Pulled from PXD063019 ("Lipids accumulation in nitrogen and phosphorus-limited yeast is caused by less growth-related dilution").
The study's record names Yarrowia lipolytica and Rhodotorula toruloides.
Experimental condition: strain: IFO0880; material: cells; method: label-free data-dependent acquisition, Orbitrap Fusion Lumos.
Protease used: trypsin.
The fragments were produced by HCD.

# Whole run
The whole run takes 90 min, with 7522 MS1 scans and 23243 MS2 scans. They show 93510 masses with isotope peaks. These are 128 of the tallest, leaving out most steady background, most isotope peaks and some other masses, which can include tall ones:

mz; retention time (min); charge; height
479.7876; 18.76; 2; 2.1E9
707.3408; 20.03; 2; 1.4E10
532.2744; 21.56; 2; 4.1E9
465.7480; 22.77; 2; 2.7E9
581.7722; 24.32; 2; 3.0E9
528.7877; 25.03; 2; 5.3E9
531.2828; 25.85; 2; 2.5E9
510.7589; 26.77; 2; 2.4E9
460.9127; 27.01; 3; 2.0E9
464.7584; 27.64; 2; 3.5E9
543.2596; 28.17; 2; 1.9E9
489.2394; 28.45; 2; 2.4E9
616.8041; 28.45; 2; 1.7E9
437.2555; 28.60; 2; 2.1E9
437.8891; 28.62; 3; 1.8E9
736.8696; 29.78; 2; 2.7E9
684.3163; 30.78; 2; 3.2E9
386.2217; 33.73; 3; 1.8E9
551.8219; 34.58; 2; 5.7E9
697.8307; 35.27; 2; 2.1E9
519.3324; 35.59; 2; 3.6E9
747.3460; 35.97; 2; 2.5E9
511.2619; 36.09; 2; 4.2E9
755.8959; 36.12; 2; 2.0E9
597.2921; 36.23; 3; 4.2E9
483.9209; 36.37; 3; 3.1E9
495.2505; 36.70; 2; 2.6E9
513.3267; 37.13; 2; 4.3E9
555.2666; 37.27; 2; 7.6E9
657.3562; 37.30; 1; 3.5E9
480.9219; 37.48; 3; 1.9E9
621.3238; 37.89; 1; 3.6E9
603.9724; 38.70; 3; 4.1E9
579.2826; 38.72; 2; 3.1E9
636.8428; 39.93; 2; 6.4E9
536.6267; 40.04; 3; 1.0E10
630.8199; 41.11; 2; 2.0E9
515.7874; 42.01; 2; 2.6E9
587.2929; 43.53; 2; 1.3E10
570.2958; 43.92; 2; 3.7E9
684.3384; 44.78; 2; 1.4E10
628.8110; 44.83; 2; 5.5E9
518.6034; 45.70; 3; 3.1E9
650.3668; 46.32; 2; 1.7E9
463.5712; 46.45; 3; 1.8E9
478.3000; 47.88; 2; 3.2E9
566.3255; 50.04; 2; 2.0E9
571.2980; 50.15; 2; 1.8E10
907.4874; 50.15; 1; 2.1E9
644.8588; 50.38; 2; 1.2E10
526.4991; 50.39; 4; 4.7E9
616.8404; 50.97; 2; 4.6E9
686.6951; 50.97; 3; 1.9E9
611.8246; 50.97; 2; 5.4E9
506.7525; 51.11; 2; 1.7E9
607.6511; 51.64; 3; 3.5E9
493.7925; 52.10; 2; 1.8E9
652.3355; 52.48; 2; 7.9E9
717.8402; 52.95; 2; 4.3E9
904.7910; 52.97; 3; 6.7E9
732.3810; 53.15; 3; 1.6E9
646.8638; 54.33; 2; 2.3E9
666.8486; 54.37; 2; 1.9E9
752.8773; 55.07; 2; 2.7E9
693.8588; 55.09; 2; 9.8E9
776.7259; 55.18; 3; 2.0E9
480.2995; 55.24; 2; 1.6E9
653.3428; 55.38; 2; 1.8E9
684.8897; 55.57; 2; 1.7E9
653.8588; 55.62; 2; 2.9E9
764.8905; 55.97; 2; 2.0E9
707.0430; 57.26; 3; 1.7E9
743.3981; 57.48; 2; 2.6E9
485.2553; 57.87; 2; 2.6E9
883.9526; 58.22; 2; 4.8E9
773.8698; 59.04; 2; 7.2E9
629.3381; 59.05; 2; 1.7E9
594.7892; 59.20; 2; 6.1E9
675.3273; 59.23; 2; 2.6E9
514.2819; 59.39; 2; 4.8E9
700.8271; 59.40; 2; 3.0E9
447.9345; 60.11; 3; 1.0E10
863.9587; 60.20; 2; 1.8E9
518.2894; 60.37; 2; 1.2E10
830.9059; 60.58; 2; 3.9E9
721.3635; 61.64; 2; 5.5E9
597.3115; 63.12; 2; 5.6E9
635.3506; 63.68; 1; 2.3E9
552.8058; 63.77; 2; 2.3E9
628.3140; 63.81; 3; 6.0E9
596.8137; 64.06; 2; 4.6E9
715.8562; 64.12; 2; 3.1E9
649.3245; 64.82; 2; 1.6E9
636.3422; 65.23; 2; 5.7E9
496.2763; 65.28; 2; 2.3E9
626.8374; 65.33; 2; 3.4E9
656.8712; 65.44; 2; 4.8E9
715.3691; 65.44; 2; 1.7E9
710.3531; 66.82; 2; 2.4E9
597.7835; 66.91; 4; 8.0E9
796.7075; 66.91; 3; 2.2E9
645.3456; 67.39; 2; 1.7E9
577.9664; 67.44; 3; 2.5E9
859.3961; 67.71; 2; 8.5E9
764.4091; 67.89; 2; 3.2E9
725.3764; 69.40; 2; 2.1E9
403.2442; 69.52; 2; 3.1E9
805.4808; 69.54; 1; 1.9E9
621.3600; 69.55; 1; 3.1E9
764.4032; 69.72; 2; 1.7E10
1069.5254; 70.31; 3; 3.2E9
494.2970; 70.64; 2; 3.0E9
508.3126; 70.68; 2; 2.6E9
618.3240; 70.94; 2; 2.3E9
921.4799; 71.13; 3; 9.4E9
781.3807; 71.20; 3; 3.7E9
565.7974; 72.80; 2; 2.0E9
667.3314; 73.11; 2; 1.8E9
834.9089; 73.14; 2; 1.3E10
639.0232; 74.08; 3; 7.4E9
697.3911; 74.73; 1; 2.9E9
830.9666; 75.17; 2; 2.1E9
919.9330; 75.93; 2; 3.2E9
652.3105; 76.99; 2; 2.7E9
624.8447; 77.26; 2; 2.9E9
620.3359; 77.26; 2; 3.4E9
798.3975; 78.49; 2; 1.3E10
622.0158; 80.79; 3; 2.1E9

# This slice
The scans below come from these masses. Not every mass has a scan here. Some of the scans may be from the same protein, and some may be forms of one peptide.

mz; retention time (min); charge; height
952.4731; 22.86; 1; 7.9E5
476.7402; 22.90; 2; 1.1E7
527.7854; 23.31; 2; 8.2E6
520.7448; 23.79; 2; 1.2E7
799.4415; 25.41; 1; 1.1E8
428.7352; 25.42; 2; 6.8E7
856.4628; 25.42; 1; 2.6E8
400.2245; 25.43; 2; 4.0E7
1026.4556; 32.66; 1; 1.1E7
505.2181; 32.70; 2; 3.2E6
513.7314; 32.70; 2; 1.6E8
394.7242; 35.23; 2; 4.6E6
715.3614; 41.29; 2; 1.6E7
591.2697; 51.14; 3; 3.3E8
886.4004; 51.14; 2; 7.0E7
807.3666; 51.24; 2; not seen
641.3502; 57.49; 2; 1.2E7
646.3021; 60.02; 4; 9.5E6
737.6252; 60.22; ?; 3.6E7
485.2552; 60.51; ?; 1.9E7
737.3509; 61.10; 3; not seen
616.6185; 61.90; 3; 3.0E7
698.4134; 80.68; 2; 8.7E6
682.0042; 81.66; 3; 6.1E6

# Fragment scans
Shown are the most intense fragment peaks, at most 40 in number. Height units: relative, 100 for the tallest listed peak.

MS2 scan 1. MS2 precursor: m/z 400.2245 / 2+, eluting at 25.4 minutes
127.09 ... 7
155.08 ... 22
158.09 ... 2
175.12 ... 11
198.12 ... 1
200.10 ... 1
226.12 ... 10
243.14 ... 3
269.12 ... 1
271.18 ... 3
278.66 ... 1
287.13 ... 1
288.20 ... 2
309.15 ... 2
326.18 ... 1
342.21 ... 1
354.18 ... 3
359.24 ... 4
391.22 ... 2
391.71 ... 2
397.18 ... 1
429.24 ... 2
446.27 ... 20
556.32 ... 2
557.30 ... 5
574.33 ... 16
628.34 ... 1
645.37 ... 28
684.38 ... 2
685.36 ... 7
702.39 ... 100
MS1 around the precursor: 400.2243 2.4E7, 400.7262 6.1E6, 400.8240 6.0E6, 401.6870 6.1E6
Best candidate: PGAQSALR
Assignment confidence: 99%
Protein: Ribosomal protein S11-domain containing protein (AAT19DRAFT_9265, A0A2T0AJK2)
Matched peaks:
y1 175.12
y2 288.20
y3 359.24
y4 446.27
y5 574.33
y6 645.37
y7 702.39
b2 155.08
b3 226.12
b4 354.18
y1-NH3 158.09
y2-NH3 271.18
y3-NH3 342.21
y4-NH3 429.24
y5-H2O 556.32
y5-NH3 557.30
y5-H2O²⁺ 278.66
y6-NH3 628.34
y7-H2O 684.38
y7-NH3 685.36
a2 127.09
a3 198.12
a4 326.18
p-H2O²⁺ 391.22
p-NH3²⁺ 391.71
internal AQ 200.10
internal AQS-H2O 269.12
internal AQS 287.13

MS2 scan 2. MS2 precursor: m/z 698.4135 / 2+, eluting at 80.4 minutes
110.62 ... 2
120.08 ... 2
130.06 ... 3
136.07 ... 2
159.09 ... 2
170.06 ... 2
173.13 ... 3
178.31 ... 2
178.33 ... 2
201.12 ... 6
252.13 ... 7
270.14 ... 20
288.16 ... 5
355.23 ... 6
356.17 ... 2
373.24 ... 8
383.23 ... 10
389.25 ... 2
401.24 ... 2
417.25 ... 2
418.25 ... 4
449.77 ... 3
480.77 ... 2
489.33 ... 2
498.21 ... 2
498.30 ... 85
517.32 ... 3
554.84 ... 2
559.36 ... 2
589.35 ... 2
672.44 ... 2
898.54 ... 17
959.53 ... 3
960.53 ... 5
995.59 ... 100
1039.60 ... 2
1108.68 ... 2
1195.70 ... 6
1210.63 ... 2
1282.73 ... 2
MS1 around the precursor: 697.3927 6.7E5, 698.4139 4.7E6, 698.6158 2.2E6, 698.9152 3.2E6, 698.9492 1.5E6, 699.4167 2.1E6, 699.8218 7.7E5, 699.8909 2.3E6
Best candidate: LSSLPPELGLLTR
Assignment confidence: 99%
Protein: CCR4-Not complex 3'-5'-exoribonuclease subunit Ccr4 (Rt10032_c03g1422, A0A511KBR4)
Matched peaks:
y3 389.25
y5 559.36
y6 672.44
y8 898.54
y8²⁺ 449.77
y9 995.59
y10 1108.68
y10²⁺ 554.84
y11 1195.70
y12 1282.73
b2 201.12
b3 288.16
b4 401.24
b5 498.30
y11-H2O²⁺ 589.35
b3-H2O 270.14
b4-H2O 383.23
a2 173.13
a4 373.24

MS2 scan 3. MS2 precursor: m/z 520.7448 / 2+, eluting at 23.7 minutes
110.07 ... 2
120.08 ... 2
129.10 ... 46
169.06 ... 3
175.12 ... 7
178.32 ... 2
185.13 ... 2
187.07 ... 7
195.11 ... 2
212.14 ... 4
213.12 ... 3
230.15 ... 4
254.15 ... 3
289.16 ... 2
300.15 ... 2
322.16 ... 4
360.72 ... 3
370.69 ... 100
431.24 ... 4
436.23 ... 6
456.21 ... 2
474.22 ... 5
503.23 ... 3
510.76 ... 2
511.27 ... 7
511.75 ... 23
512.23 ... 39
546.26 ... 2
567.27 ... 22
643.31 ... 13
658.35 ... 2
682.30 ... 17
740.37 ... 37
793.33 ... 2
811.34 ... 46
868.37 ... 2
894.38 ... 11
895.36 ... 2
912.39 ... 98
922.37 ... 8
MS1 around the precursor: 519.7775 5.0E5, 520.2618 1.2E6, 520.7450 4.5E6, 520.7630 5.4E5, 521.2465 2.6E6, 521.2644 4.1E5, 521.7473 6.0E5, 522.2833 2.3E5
Best candidate: KTEDMFNR
Assignment confidence: 99%
Protein: CCR4-Not complex 3'-5'-exoribonuclease subunit Ccr4 (Rt10032_c03g1422, A0A511KBR4)
Matched peaks:
y1 175.12
y2 289.16
y3 436.23
y4 567.27
y5 682.30
y6 811.34
y7 912.39
b2 230.15
b4 474.22
y6-H2O 793.33
y7-H2O 894.38
y7-NH3 895.36
b2-H2O 212.14
b2-NH3 213.12
b4-H2O 456.21
p-NH3²⁺ 512.23
immonium F 120.08

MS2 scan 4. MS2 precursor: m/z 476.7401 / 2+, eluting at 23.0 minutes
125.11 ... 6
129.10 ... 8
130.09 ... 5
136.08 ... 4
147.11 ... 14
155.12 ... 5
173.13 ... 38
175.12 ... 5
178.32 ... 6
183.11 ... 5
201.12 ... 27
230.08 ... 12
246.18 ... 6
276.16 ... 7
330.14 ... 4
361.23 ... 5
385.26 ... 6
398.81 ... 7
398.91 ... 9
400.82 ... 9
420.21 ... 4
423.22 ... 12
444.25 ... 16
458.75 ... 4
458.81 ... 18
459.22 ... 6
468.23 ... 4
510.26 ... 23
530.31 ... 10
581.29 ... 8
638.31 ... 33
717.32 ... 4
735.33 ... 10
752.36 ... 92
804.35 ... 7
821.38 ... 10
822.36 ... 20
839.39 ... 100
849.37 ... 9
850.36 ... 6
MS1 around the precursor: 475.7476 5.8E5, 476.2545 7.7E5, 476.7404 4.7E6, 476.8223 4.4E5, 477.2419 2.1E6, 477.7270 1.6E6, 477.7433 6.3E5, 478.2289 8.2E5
Best candidate: LSNGASFEK
Assignment confidence: 99%
Protein: [RNA-polymerase]-subunit kinase (RHTO0S_04e12090g, A0A061ARY4)
Matched peaks:
y1 147.11
y2 276.16
y3 423.22
y4 510.26
y5 581.29
y6 638.31
y7 752.36
y8 839.39
b2 201.12
y1-H2O 129.10
y1-NH3 130.09
y7-NH3 735.33
y8-H2O 821.38
y8-NH3 822.36
b2-H2O 183.11
a2 173.13
internal SNGA 330.14

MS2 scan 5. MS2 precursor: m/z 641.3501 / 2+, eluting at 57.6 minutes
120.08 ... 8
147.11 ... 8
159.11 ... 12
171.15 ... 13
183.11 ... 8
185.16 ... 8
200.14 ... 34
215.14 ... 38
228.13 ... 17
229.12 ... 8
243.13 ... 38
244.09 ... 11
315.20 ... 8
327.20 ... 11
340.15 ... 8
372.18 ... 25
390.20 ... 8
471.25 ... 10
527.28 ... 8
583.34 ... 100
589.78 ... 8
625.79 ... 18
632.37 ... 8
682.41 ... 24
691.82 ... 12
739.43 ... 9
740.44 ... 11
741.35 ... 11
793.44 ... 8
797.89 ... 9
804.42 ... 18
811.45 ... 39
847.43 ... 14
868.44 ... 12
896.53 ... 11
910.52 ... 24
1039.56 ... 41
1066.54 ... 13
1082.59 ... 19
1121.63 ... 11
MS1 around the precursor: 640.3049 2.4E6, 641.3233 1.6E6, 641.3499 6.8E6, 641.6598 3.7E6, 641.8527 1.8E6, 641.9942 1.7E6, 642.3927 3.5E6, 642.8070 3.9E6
Best candidate: LEEVEVPPLEK
Assignment confidence: 99%
Protein: RHTO0S01e01354g1_1 (RHTO0S_01e01354g, A0A061ALD8)
Matched peaks:
y1 147.11
y5 583.34
y6 682.41
y7 811.45
y8 910.52
y9 1039.56
b2 243.13
b3 372.18
b4 471.25
y7-H2O 793.44
a2 215.14
internal EV 229.12

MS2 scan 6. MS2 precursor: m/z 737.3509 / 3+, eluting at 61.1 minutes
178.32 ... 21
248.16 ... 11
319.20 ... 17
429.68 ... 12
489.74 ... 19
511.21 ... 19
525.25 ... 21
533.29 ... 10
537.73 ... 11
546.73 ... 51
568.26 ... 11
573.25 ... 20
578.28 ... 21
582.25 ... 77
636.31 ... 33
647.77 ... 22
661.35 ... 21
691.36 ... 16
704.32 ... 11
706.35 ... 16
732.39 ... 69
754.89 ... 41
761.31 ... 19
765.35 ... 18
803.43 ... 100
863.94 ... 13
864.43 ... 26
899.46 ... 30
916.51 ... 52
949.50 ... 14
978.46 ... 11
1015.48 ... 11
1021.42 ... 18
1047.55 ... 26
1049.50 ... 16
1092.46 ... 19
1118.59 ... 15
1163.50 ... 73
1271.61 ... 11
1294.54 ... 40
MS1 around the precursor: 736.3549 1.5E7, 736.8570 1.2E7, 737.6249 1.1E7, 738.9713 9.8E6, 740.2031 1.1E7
Best candidate: ADRDESSPYAAMLAAQDVATK
Assignment confidence: 99%
Protein: Ribosomal protein S11-domain containing protein (AAT19DRAFT_9265, A0A2T0AJK2)
Matched peaks:
y2 248.16
y3 319.20
y5 533.29
y6 661.35
y7 732.39
y8 803.43
y9 916.51
y10 1047.55
y11 1118.59
b7 761.31
b8²⁺ 429.68
b9 1021.42
b9²⁺ 511.21
b10 1092.46
b10²⁺ 546.73
b11 1163.50
b11²⁺ 582.25
b12 1294.54
b12²⁺ 647.77
b13²⁺ 704.32
b10-H2O²⁺ 537.73
b11-H2O²⁺ 573.25

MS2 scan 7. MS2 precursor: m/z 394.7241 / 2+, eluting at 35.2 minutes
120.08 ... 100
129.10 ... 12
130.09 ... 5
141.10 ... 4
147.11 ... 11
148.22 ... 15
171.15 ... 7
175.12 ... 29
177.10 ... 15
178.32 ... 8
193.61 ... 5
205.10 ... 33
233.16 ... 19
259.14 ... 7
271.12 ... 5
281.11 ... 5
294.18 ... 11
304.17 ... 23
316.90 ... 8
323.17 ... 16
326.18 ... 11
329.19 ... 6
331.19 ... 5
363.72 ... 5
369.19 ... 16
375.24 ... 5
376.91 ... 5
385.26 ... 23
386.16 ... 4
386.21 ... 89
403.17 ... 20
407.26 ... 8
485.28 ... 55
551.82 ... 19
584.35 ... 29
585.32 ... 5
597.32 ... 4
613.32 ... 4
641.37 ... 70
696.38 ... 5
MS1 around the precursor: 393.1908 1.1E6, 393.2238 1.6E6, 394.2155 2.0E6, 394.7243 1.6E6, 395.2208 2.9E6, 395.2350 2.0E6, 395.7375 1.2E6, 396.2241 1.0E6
Best candidate: FGVVPNR
Assignment confidence: 99%
Protein: BY PROTMAP: gi|342321004|gb|EGU12942.1| 2-dehydropantoate 2-reductase [Rhodotorula glutinis ATCC 204091] (FGENESH: predicted gene_5.466, A0A0K3CEW0)
Matched peaks:
y1 175.12
y3 386.21
y4 485.28
y5 584.35
y6 641.37
b2 205.10
b3 304.17
y3-NH3 369.19
a2 177.10
immonium F 120.08

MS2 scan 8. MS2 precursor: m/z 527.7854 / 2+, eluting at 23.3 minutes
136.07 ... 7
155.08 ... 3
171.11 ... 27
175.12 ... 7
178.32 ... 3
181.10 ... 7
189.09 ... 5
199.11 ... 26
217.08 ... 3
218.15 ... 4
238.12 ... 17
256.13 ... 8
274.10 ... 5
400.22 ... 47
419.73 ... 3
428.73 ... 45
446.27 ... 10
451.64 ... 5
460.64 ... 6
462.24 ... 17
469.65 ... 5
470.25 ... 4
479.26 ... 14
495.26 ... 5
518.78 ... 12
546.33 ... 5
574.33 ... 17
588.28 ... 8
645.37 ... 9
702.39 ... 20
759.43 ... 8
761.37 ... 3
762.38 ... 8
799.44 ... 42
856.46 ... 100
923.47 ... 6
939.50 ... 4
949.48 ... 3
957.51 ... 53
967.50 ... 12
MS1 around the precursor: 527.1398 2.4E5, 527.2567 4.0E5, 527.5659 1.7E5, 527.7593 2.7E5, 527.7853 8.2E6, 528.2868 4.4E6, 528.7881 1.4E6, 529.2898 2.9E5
Relative to scan 1, this peptide measures about 255.12 Da heavier. The peaks in common include scan 1's y1, y4, y5, y6 and y7.
Best candidate: TPGPGAQSALR
Assignment confidence: 75%
Other candidates: PTGPGAQSALR (prob. 20%)
Protein: Ribosomal protein S11-domain containing protein (AAT19DRAFT_9265, A0A2T0AJK2), if the peptide is right
Matched peaks, taking the likeliest candidate:
y1 175.12
y4 446.27
y5 574.33
y6 645.37
y7 702.39
y8 799.44
y8²⁺ 400.22
y9 856.46
y9²⁺ 428.73
b2 199.11
b3 256.13
y9-H2O²⁺ 419.73
b2-H2O 181.10
b3-H2O 238.12
a2 171.11
p-H2O²⁺ 518.78
internal PG 155.08

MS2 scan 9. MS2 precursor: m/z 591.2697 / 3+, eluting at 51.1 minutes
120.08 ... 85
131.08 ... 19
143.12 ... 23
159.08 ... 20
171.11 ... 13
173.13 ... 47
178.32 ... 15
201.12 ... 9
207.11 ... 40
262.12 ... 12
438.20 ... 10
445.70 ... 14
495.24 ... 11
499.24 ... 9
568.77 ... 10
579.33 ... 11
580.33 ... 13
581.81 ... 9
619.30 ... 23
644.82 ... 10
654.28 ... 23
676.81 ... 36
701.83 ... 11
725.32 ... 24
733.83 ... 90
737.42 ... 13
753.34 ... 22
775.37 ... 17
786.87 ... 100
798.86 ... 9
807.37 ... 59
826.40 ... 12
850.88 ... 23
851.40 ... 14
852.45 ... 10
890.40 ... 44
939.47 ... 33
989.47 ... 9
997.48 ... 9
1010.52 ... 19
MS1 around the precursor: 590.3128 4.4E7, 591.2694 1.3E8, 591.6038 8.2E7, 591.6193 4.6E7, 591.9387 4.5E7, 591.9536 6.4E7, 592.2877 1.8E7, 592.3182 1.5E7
Best candidate: ASFNDTFVHVTDM[+15.9949]SGK
Assignment confidence: 99%
Protein: Ribosomal protein S11-domain containing protein (AAT19DRAFT_9265, A0A2T0AJK2)
Matched peaks:
y4 438.20
y6 654.28
y7 753.34
y8 890.40
y8²⁺ 445.70
y9 989.47
y9²⁺ 495.24
y10²⁺ 568.77
y11²⁺ 619.30
y12²⁺ 676.81
y13²⁺ 733.83
y14²⁺ 807.37
y15²⁺ 850.88
b2 159.08
y8-CH4SO 826.40
y12-CH4SO²⁺ 644.82
y13-CH4SO²⁺ 701.83
y13-NH3²⁺ 725.32
y14-CH4SO²⁺ 775.37
y14-NH3²⁺ 798.86
a2 131.08
internal VT-CO 173.13
internal VT 201.12
internal FN 262.12
immonium F 120.08

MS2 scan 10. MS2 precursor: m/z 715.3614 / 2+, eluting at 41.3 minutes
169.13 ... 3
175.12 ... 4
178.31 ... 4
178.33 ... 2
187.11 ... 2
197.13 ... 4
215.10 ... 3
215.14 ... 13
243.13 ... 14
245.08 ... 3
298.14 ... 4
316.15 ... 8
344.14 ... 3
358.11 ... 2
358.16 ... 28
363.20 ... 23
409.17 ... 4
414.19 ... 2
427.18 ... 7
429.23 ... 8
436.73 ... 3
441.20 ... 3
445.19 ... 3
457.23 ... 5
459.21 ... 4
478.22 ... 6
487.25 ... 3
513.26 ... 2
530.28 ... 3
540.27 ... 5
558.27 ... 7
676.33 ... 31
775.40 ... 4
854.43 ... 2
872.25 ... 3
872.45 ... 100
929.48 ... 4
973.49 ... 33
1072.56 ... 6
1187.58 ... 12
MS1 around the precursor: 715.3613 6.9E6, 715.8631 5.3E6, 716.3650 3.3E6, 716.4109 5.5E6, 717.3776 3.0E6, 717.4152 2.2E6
Best candidate: IEDVTPVPTDSTR
Assignment confidence: 99%
Protein: Ribosomal protein S11-domain containing protein (AAT19DRAFT_9265, A0A2T0AJK2)
Matched peaks:
y1 175.12
y3 363.20
y4 478.22
y6 676.33
y7 775.40
y8 872.45
y8²⁺ 436.73
y9 973.49
y9²⁺ 487.25
y10 1072.56
y11 1187.58
b2 243.13
b3 358.16
b4 457.23
b5 558.27
y8-H2O 854.43
b5-H2O 540.27
a2 215.14
a4 429.23
a5 530.28
internal PV-CO 169.13
internal DV-CO 187.11
internal PV 197.13
internal DV 215.10
internal ED 245.08
internal DVT-H2O 298.14
internal DVT 316.15
internal EDV 344.14
internal EDVT 445.19

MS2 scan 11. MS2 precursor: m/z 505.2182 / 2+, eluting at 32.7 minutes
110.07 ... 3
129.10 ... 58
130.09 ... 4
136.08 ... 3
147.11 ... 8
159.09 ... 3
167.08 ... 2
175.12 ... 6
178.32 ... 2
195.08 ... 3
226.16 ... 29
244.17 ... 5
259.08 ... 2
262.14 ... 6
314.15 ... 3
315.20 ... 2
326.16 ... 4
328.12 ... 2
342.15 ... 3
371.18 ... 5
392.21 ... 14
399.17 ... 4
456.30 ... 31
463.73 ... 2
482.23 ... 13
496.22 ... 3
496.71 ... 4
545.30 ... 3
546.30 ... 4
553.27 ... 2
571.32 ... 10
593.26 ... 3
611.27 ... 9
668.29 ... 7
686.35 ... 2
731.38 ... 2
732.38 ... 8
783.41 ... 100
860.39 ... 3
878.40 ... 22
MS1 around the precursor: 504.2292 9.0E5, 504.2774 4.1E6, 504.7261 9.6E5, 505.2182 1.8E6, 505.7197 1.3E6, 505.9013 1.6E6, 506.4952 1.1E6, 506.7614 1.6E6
Best candidate: MN[-17.0265]LGEGYDK
Assignment confidence: 75%
Protein: CCR4-Not complex 3'-5'-exoribonuclease subunit Ccr4 (Rt10032_c03g1422, A0A511KBR4), if the peptide is right
Matched peaks:
y1 147.11
y2 262.14
y4 482.23
y5 611.27
y6 668.29
y8 878.40
b3 342.15
b4 399.17
y1-H2O 129.10
y1-NH3 130.09
y5-H2O 593.26
y8-H2O 860.39
a3 314.15
a4 371.18
p-NH3²⁺ 496.71
immonium Y 136.08

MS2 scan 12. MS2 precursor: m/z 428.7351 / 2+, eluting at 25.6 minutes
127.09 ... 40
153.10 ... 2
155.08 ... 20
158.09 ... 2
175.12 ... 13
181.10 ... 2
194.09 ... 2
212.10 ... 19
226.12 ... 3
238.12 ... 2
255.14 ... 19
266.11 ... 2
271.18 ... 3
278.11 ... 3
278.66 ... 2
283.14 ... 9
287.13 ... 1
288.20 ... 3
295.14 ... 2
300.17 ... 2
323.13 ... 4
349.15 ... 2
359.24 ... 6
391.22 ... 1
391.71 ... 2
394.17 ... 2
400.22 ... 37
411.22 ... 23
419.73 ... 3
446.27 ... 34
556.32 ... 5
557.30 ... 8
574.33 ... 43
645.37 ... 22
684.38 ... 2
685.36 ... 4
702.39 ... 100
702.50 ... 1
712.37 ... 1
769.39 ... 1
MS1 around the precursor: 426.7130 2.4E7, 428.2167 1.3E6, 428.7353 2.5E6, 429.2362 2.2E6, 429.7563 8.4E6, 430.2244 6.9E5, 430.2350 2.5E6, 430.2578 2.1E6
Against scan 1, this peptide measures about 57.02 Da heavier. The two peak together, so the shorter may have broken off the longer in the ion source. Shared peaks include scan 1's y1, y2, y3, y4, y5, y6 and y7. Shifted by that mass: that scan's b2 to 212.10 (b3 here), b3 to 283.14 (b4 here).
Best candidate: GPGAQSALR
Assignment confidence: 99%
Protein: Ribosomal protein S11-domain containing protein (AAT19DRAFT_9265, A0A2T0AJK2)
Matched peaks:
y1 175.12
y2 288.20
y3 359.24
y4 446.27
y5 574.33
y6 645.37
y7 702.39
y8²⁺ 400.22
b2 155.08
b3 212.10
b4 283.14
y1-NH3 158.09
y2-NH3 271.18
y5-H2O 556.32
y5-NH3 557.30
y5-H2O²⁺ 278.66
y7-H2O 684.38
y7-NH3 685.36
y8-H2O²⁺ 391.22
y8-NH3²⁺ 391.71
b3-H2O 194.09
b5-NH3 394.17
a2 127.09
a4 255.14
p-H2O²⁺ 419.73
internal PGA 226.12
internal AQS 287.13

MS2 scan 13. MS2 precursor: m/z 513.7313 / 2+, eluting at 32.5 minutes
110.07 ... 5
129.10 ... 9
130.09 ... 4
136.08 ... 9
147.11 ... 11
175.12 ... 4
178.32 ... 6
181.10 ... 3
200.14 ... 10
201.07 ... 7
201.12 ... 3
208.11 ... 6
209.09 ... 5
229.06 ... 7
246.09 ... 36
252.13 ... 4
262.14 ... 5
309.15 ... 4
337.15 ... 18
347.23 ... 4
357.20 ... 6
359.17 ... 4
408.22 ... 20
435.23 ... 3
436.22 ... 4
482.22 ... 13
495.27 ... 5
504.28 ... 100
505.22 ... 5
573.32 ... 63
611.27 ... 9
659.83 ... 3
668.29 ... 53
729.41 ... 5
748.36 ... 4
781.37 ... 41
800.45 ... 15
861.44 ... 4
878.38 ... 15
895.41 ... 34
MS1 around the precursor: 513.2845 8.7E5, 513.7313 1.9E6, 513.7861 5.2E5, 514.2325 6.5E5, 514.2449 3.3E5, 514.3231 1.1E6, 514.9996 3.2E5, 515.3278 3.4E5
Best candidate: MNLGEGYDK
Assignment confidence: 99%
Protein: CCR4-Not complex 3'-5'-exoribonuclease subunit Ccr4 (Rt10032_c03g1422, A0A511KBR4)
Matched peaks:
y1 147.11
y2 262.14
y4 482.22
y5 611.27
y6 668.29
y7 781.37
y8 895.41
b2 246.09
b3 359.17
y1-H2O 129.10
y1-NH3 130.09
y8-NH3 878.38
b2-NH3 229.06
p-NH3²⁺ 505.22
immonium Y 136.08

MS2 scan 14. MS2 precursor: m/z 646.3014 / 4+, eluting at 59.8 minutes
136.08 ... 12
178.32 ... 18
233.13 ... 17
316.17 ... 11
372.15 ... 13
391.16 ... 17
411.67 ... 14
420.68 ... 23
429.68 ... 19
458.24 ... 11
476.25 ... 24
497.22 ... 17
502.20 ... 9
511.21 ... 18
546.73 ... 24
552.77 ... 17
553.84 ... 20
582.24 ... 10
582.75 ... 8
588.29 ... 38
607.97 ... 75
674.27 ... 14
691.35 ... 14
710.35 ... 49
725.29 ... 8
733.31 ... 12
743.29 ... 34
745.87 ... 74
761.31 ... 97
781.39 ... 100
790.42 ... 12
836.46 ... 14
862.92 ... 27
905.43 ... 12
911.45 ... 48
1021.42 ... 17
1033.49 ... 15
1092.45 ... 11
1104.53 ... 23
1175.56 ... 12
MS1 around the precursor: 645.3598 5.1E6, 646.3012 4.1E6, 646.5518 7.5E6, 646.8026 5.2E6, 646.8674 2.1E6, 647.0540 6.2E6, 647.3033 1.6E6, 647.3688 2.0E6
Compared with scan 6, this peptide measures about 372.15 Da heavier. Shared peaks include scan 6's b7, b8²⁺, b9, b9²⁺, b10 and b10²⁺.
Best candidate: ADRDESSPYAAM[+15.9949]LAAQDVATKC[+125.0477]K
Assignment confidence: 90%
Protein: Ribosomal protein S11-domain containing protein (AAT19DRAFT_9265, A0A2T0AJK2)
Matched peaks:
y12²⁺ 710.35
y13²⁺ 745.87
y14²⁺ 781.39
y15²⁺ 862.92
y16²⁺ 911.45
y16³⁺ 607.97
b6 674.27
b7 761.31
b8²⁺ 429.68
b9 1021.42
b9²⁺ 511.21
b10 1092.45
b10²⁺ 546.73
b21²⁺ 1104.53
b7-H2O 743.29
b7-H2O²⁺ 372.15
b8-H2O²⁺ 420.68
a7 733.31
immonium Y 136.08

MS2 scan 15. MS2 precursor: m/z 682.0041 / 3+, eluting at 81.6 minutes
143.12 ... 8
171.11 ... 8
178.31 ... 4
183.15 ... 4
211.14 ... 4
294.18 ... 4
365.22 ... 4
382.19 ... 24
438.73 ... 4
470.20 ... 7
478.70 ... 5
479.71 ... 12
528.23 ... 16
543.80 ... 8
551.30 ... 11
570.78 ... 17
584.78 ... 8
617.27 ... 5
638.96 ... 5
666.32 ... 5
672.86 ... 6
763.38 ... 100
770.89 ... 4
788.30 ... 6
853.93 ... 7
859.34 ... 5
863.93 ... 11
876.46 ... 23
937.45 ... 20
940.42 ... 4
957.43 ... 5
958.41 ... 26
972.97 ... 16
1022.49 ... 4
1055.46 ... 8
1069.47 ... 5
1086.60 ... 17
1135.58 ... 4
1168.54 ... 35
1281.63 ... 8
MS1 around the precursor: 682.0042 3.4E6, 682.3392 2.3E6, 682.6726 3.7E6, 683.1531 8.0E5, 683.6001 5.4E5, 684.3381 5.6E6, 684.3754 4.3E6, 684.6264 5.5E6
Best candidate: VAM[+15.9949]WTHTDPLLPDWAFK
Assignment confidence: 99%
Protein: Dolichyl-phosphate-mannose--protein mannosyltransferase (AAT19DRAFT_12121, A0A2T0AFD7)
Matched peaks:
y2 294.18
y3 365.22
y4 551.30
y5 666.32
y6 763.38
y6²⁺ 382.19
y7 876.46
y7²⁺ 438.73
y9 1086.60
y9²⁺ 543.80
y13²⁺ 770.89
y14²⁺ 863.93
y15²⁺ 937.45
y16²⁺ 972.97
b2 171.11
b8 958.41
b8²⁺ 479.71
b9 1055.46
b9²⁺ 528.23
b10 1168.54
b10²⁺ 584.78
b11 1281.63
a2 143.12
internal PL-CO 183.15
internal PL 211.14
internal PDWA 470.20
internal PDWAF 617.27

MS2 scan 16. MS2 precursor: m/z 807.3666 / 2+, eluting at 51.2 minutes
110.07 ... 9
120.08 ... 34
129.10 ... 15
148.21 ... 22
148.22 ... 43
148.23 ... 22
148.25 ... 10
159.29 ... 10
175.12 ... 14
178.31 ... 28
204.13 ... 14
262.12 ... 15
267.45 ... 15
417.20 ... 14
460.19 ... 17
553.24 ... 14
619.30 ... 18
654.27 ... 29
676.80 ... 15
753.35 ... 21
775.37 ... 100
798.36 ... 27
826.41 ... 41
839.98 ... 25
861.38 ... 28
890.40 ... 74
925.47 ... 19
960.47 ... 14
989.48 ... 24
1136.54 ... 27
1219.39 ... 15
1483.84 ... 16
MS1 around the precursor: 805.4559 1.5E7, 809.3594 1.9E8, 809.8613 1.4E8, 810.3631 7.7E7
Relative to scan 9, the neutral mass is about 158.07 Da lighter. Recurring here: scan 9's y6, y7, y8, y9, y11²⁺ and y12²⁺.
Best candidate: FNDTFVHVTDM[+15.9949]SGK
Assignment confidence: 99%
Protein: Ribosomal protein S11-domain containing protein (AAT19DRAFT_9265, A0A2T0AJK2)
Matched peaks:
y2 204.13
y6 654.27
y7 753.35
y8 890.40
y9 989.48
y10 1136.54
y11²⁺ 619.30
y12²⁺ 676.80
b2 262.12
b7 861.38
b8 960.47
y1-H2O 129.10
y8-CH4SO 826.41
y9-CH4SO 925.47
b4-H2O 460.19
p-CH4SO²⁺ 775.37
p-H2O²⁺ 798.36
immonium H 110.07
immonium F 120.08

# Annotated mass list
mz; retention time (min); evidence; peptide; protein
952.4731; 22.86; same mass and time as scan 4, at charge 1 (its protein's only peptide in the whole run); LSNGASFEK; [RNA-polymerase]-subunit kinase (A0A061ARY4) (rests on one peptide)
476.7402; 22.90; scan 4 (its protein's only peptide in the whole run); LSNGASFEK; [RNA-polymerase]-subunit kinase (A0A061ARY4) (rests on one peptide)
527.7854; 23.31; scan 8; TPGPGAQSALR (uncertain); Ribosomal protein S11-domain containing protein (A0A2T0AJK2), if the peptide is right
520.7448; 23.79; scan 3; KTEDMFNR; CCR4-Not complex 3'-5'-exoribonuclease subunit Ccr4 (A0A511KBR4)
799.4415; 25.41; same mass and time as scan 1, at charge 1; PGAQSALR; Ribosomal protein S11-domain containing protein (A0A2T0AJK2)
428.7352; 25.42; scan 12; GPGAQSALR; Ribosomal protein S11-domain containing protein (A0A2T0AJK2)
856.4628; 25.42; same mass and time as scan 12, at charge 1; GPGAQSALR; Ribosomal protein S11-domain containing protein (A0A2T0AJK2)
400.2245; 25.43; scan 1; PGAQSALR; Ribosomal protein S11-domain containing protein (A0A2T0AJK2)
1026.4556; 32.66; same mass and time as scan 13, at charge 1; MNLGEGYDK; CCR4-Not complex 3'-5'-exoribonuclease subunit Ccr4 (A0A511KBR4)
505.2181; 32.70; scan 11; MN[-17.0265]LGEGYDK (uncertain); CCR4-Not complex 3'-5'-exoribonuclease subunit Ccr4 (A0A511KBR4), if the peptide is right
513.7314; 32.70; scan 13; MNLGEGYDK; CCR4-Not complex 3'-5'-exoribonuclease subunit Ccr4 (A0A511KBR4)
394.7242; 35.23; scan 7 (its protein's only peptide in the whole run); FGVVPNR; BY PROTMAP: gi|342321004|gb|EGU12942.1| 2-dehydropantoate 2-reductase [Rhodotorula glutinis ATCC 204091] (A0A0K3CEW0) (rests on one peptide)
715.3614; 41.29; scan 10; IEDVTPVPTDSTR; Ribosomal protein S11-domain containing protein (A0A2T0AJK2)
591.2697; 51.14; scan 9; ASFNDTFVHVTDM[+15.9949]SGK; Ribosomal protein S11-domain containing protein (A0A2T0AJK2)
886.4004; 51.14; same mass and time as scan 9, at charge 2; ASFNDTFVHVTDM[+15.9949]SGK; Ribosomal protein S11-domain containing protein (A0A2T0AJK2)
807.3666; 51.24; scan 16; FNDTFVHVTDM[+15.9949]SGK; Ribosomal protein S11-domain containing protein (A0A2T0AJK2)
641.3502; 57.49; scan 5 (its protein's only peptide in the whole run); LEEVEVPPLEK; RHTO0S01e01354g1_1 (A0A061ALD8) (rests on one peptide)
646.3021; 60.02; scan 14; ADRDESSPYAAM[+15.9949]LAAQDVATKC[+125.0477]K; Ribosomal protein S11-domain containing protein (A0A2T0AJK2)
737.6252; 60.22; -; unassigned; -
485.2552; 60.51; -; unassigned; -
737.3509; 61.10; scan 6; ADRDESSPYAAMLAAQDVATK; Ribosomal protein S11-domain containing protein (A0A2T0AJK2)
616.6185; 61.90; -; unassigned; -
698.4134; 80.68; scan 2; LSSLPPELGLLTR; CCR4-Not complex 3'-5'-exoribonuclease subunit Ccr4 (A0A511KBR4)
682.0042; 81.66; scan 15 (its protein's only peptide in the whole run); VAM[+15.9949]WTHTDPLLPDWAFK; Dolichyl-phosphate-mannose--protein mannosyltransferase (A0A2T0AFD7) (rests on one peptide)

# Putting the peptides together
- Scans 1, 6, 9, 10, 12, 14 and 16: 7 peptides of Ribosomal protein S11-domain containing protein (AAT19DRAFT_9265, A0A2T0AJK2). These scans cover residues 68-83, 97-119, 142-150 and 162-174 of its 184 residues. Scan 8 may belong here too.
- Scans 2, 3 and 13: 3 peptides of CCR4-Not complex 3'-5'-exoribonuclease subunit Ccr4 (Rt10032_c03g1422, A0A511KBR4). These scans cover residues 646-658, 871-878 and 942-950 of its 1089 residues. Scan 11 may belong here too.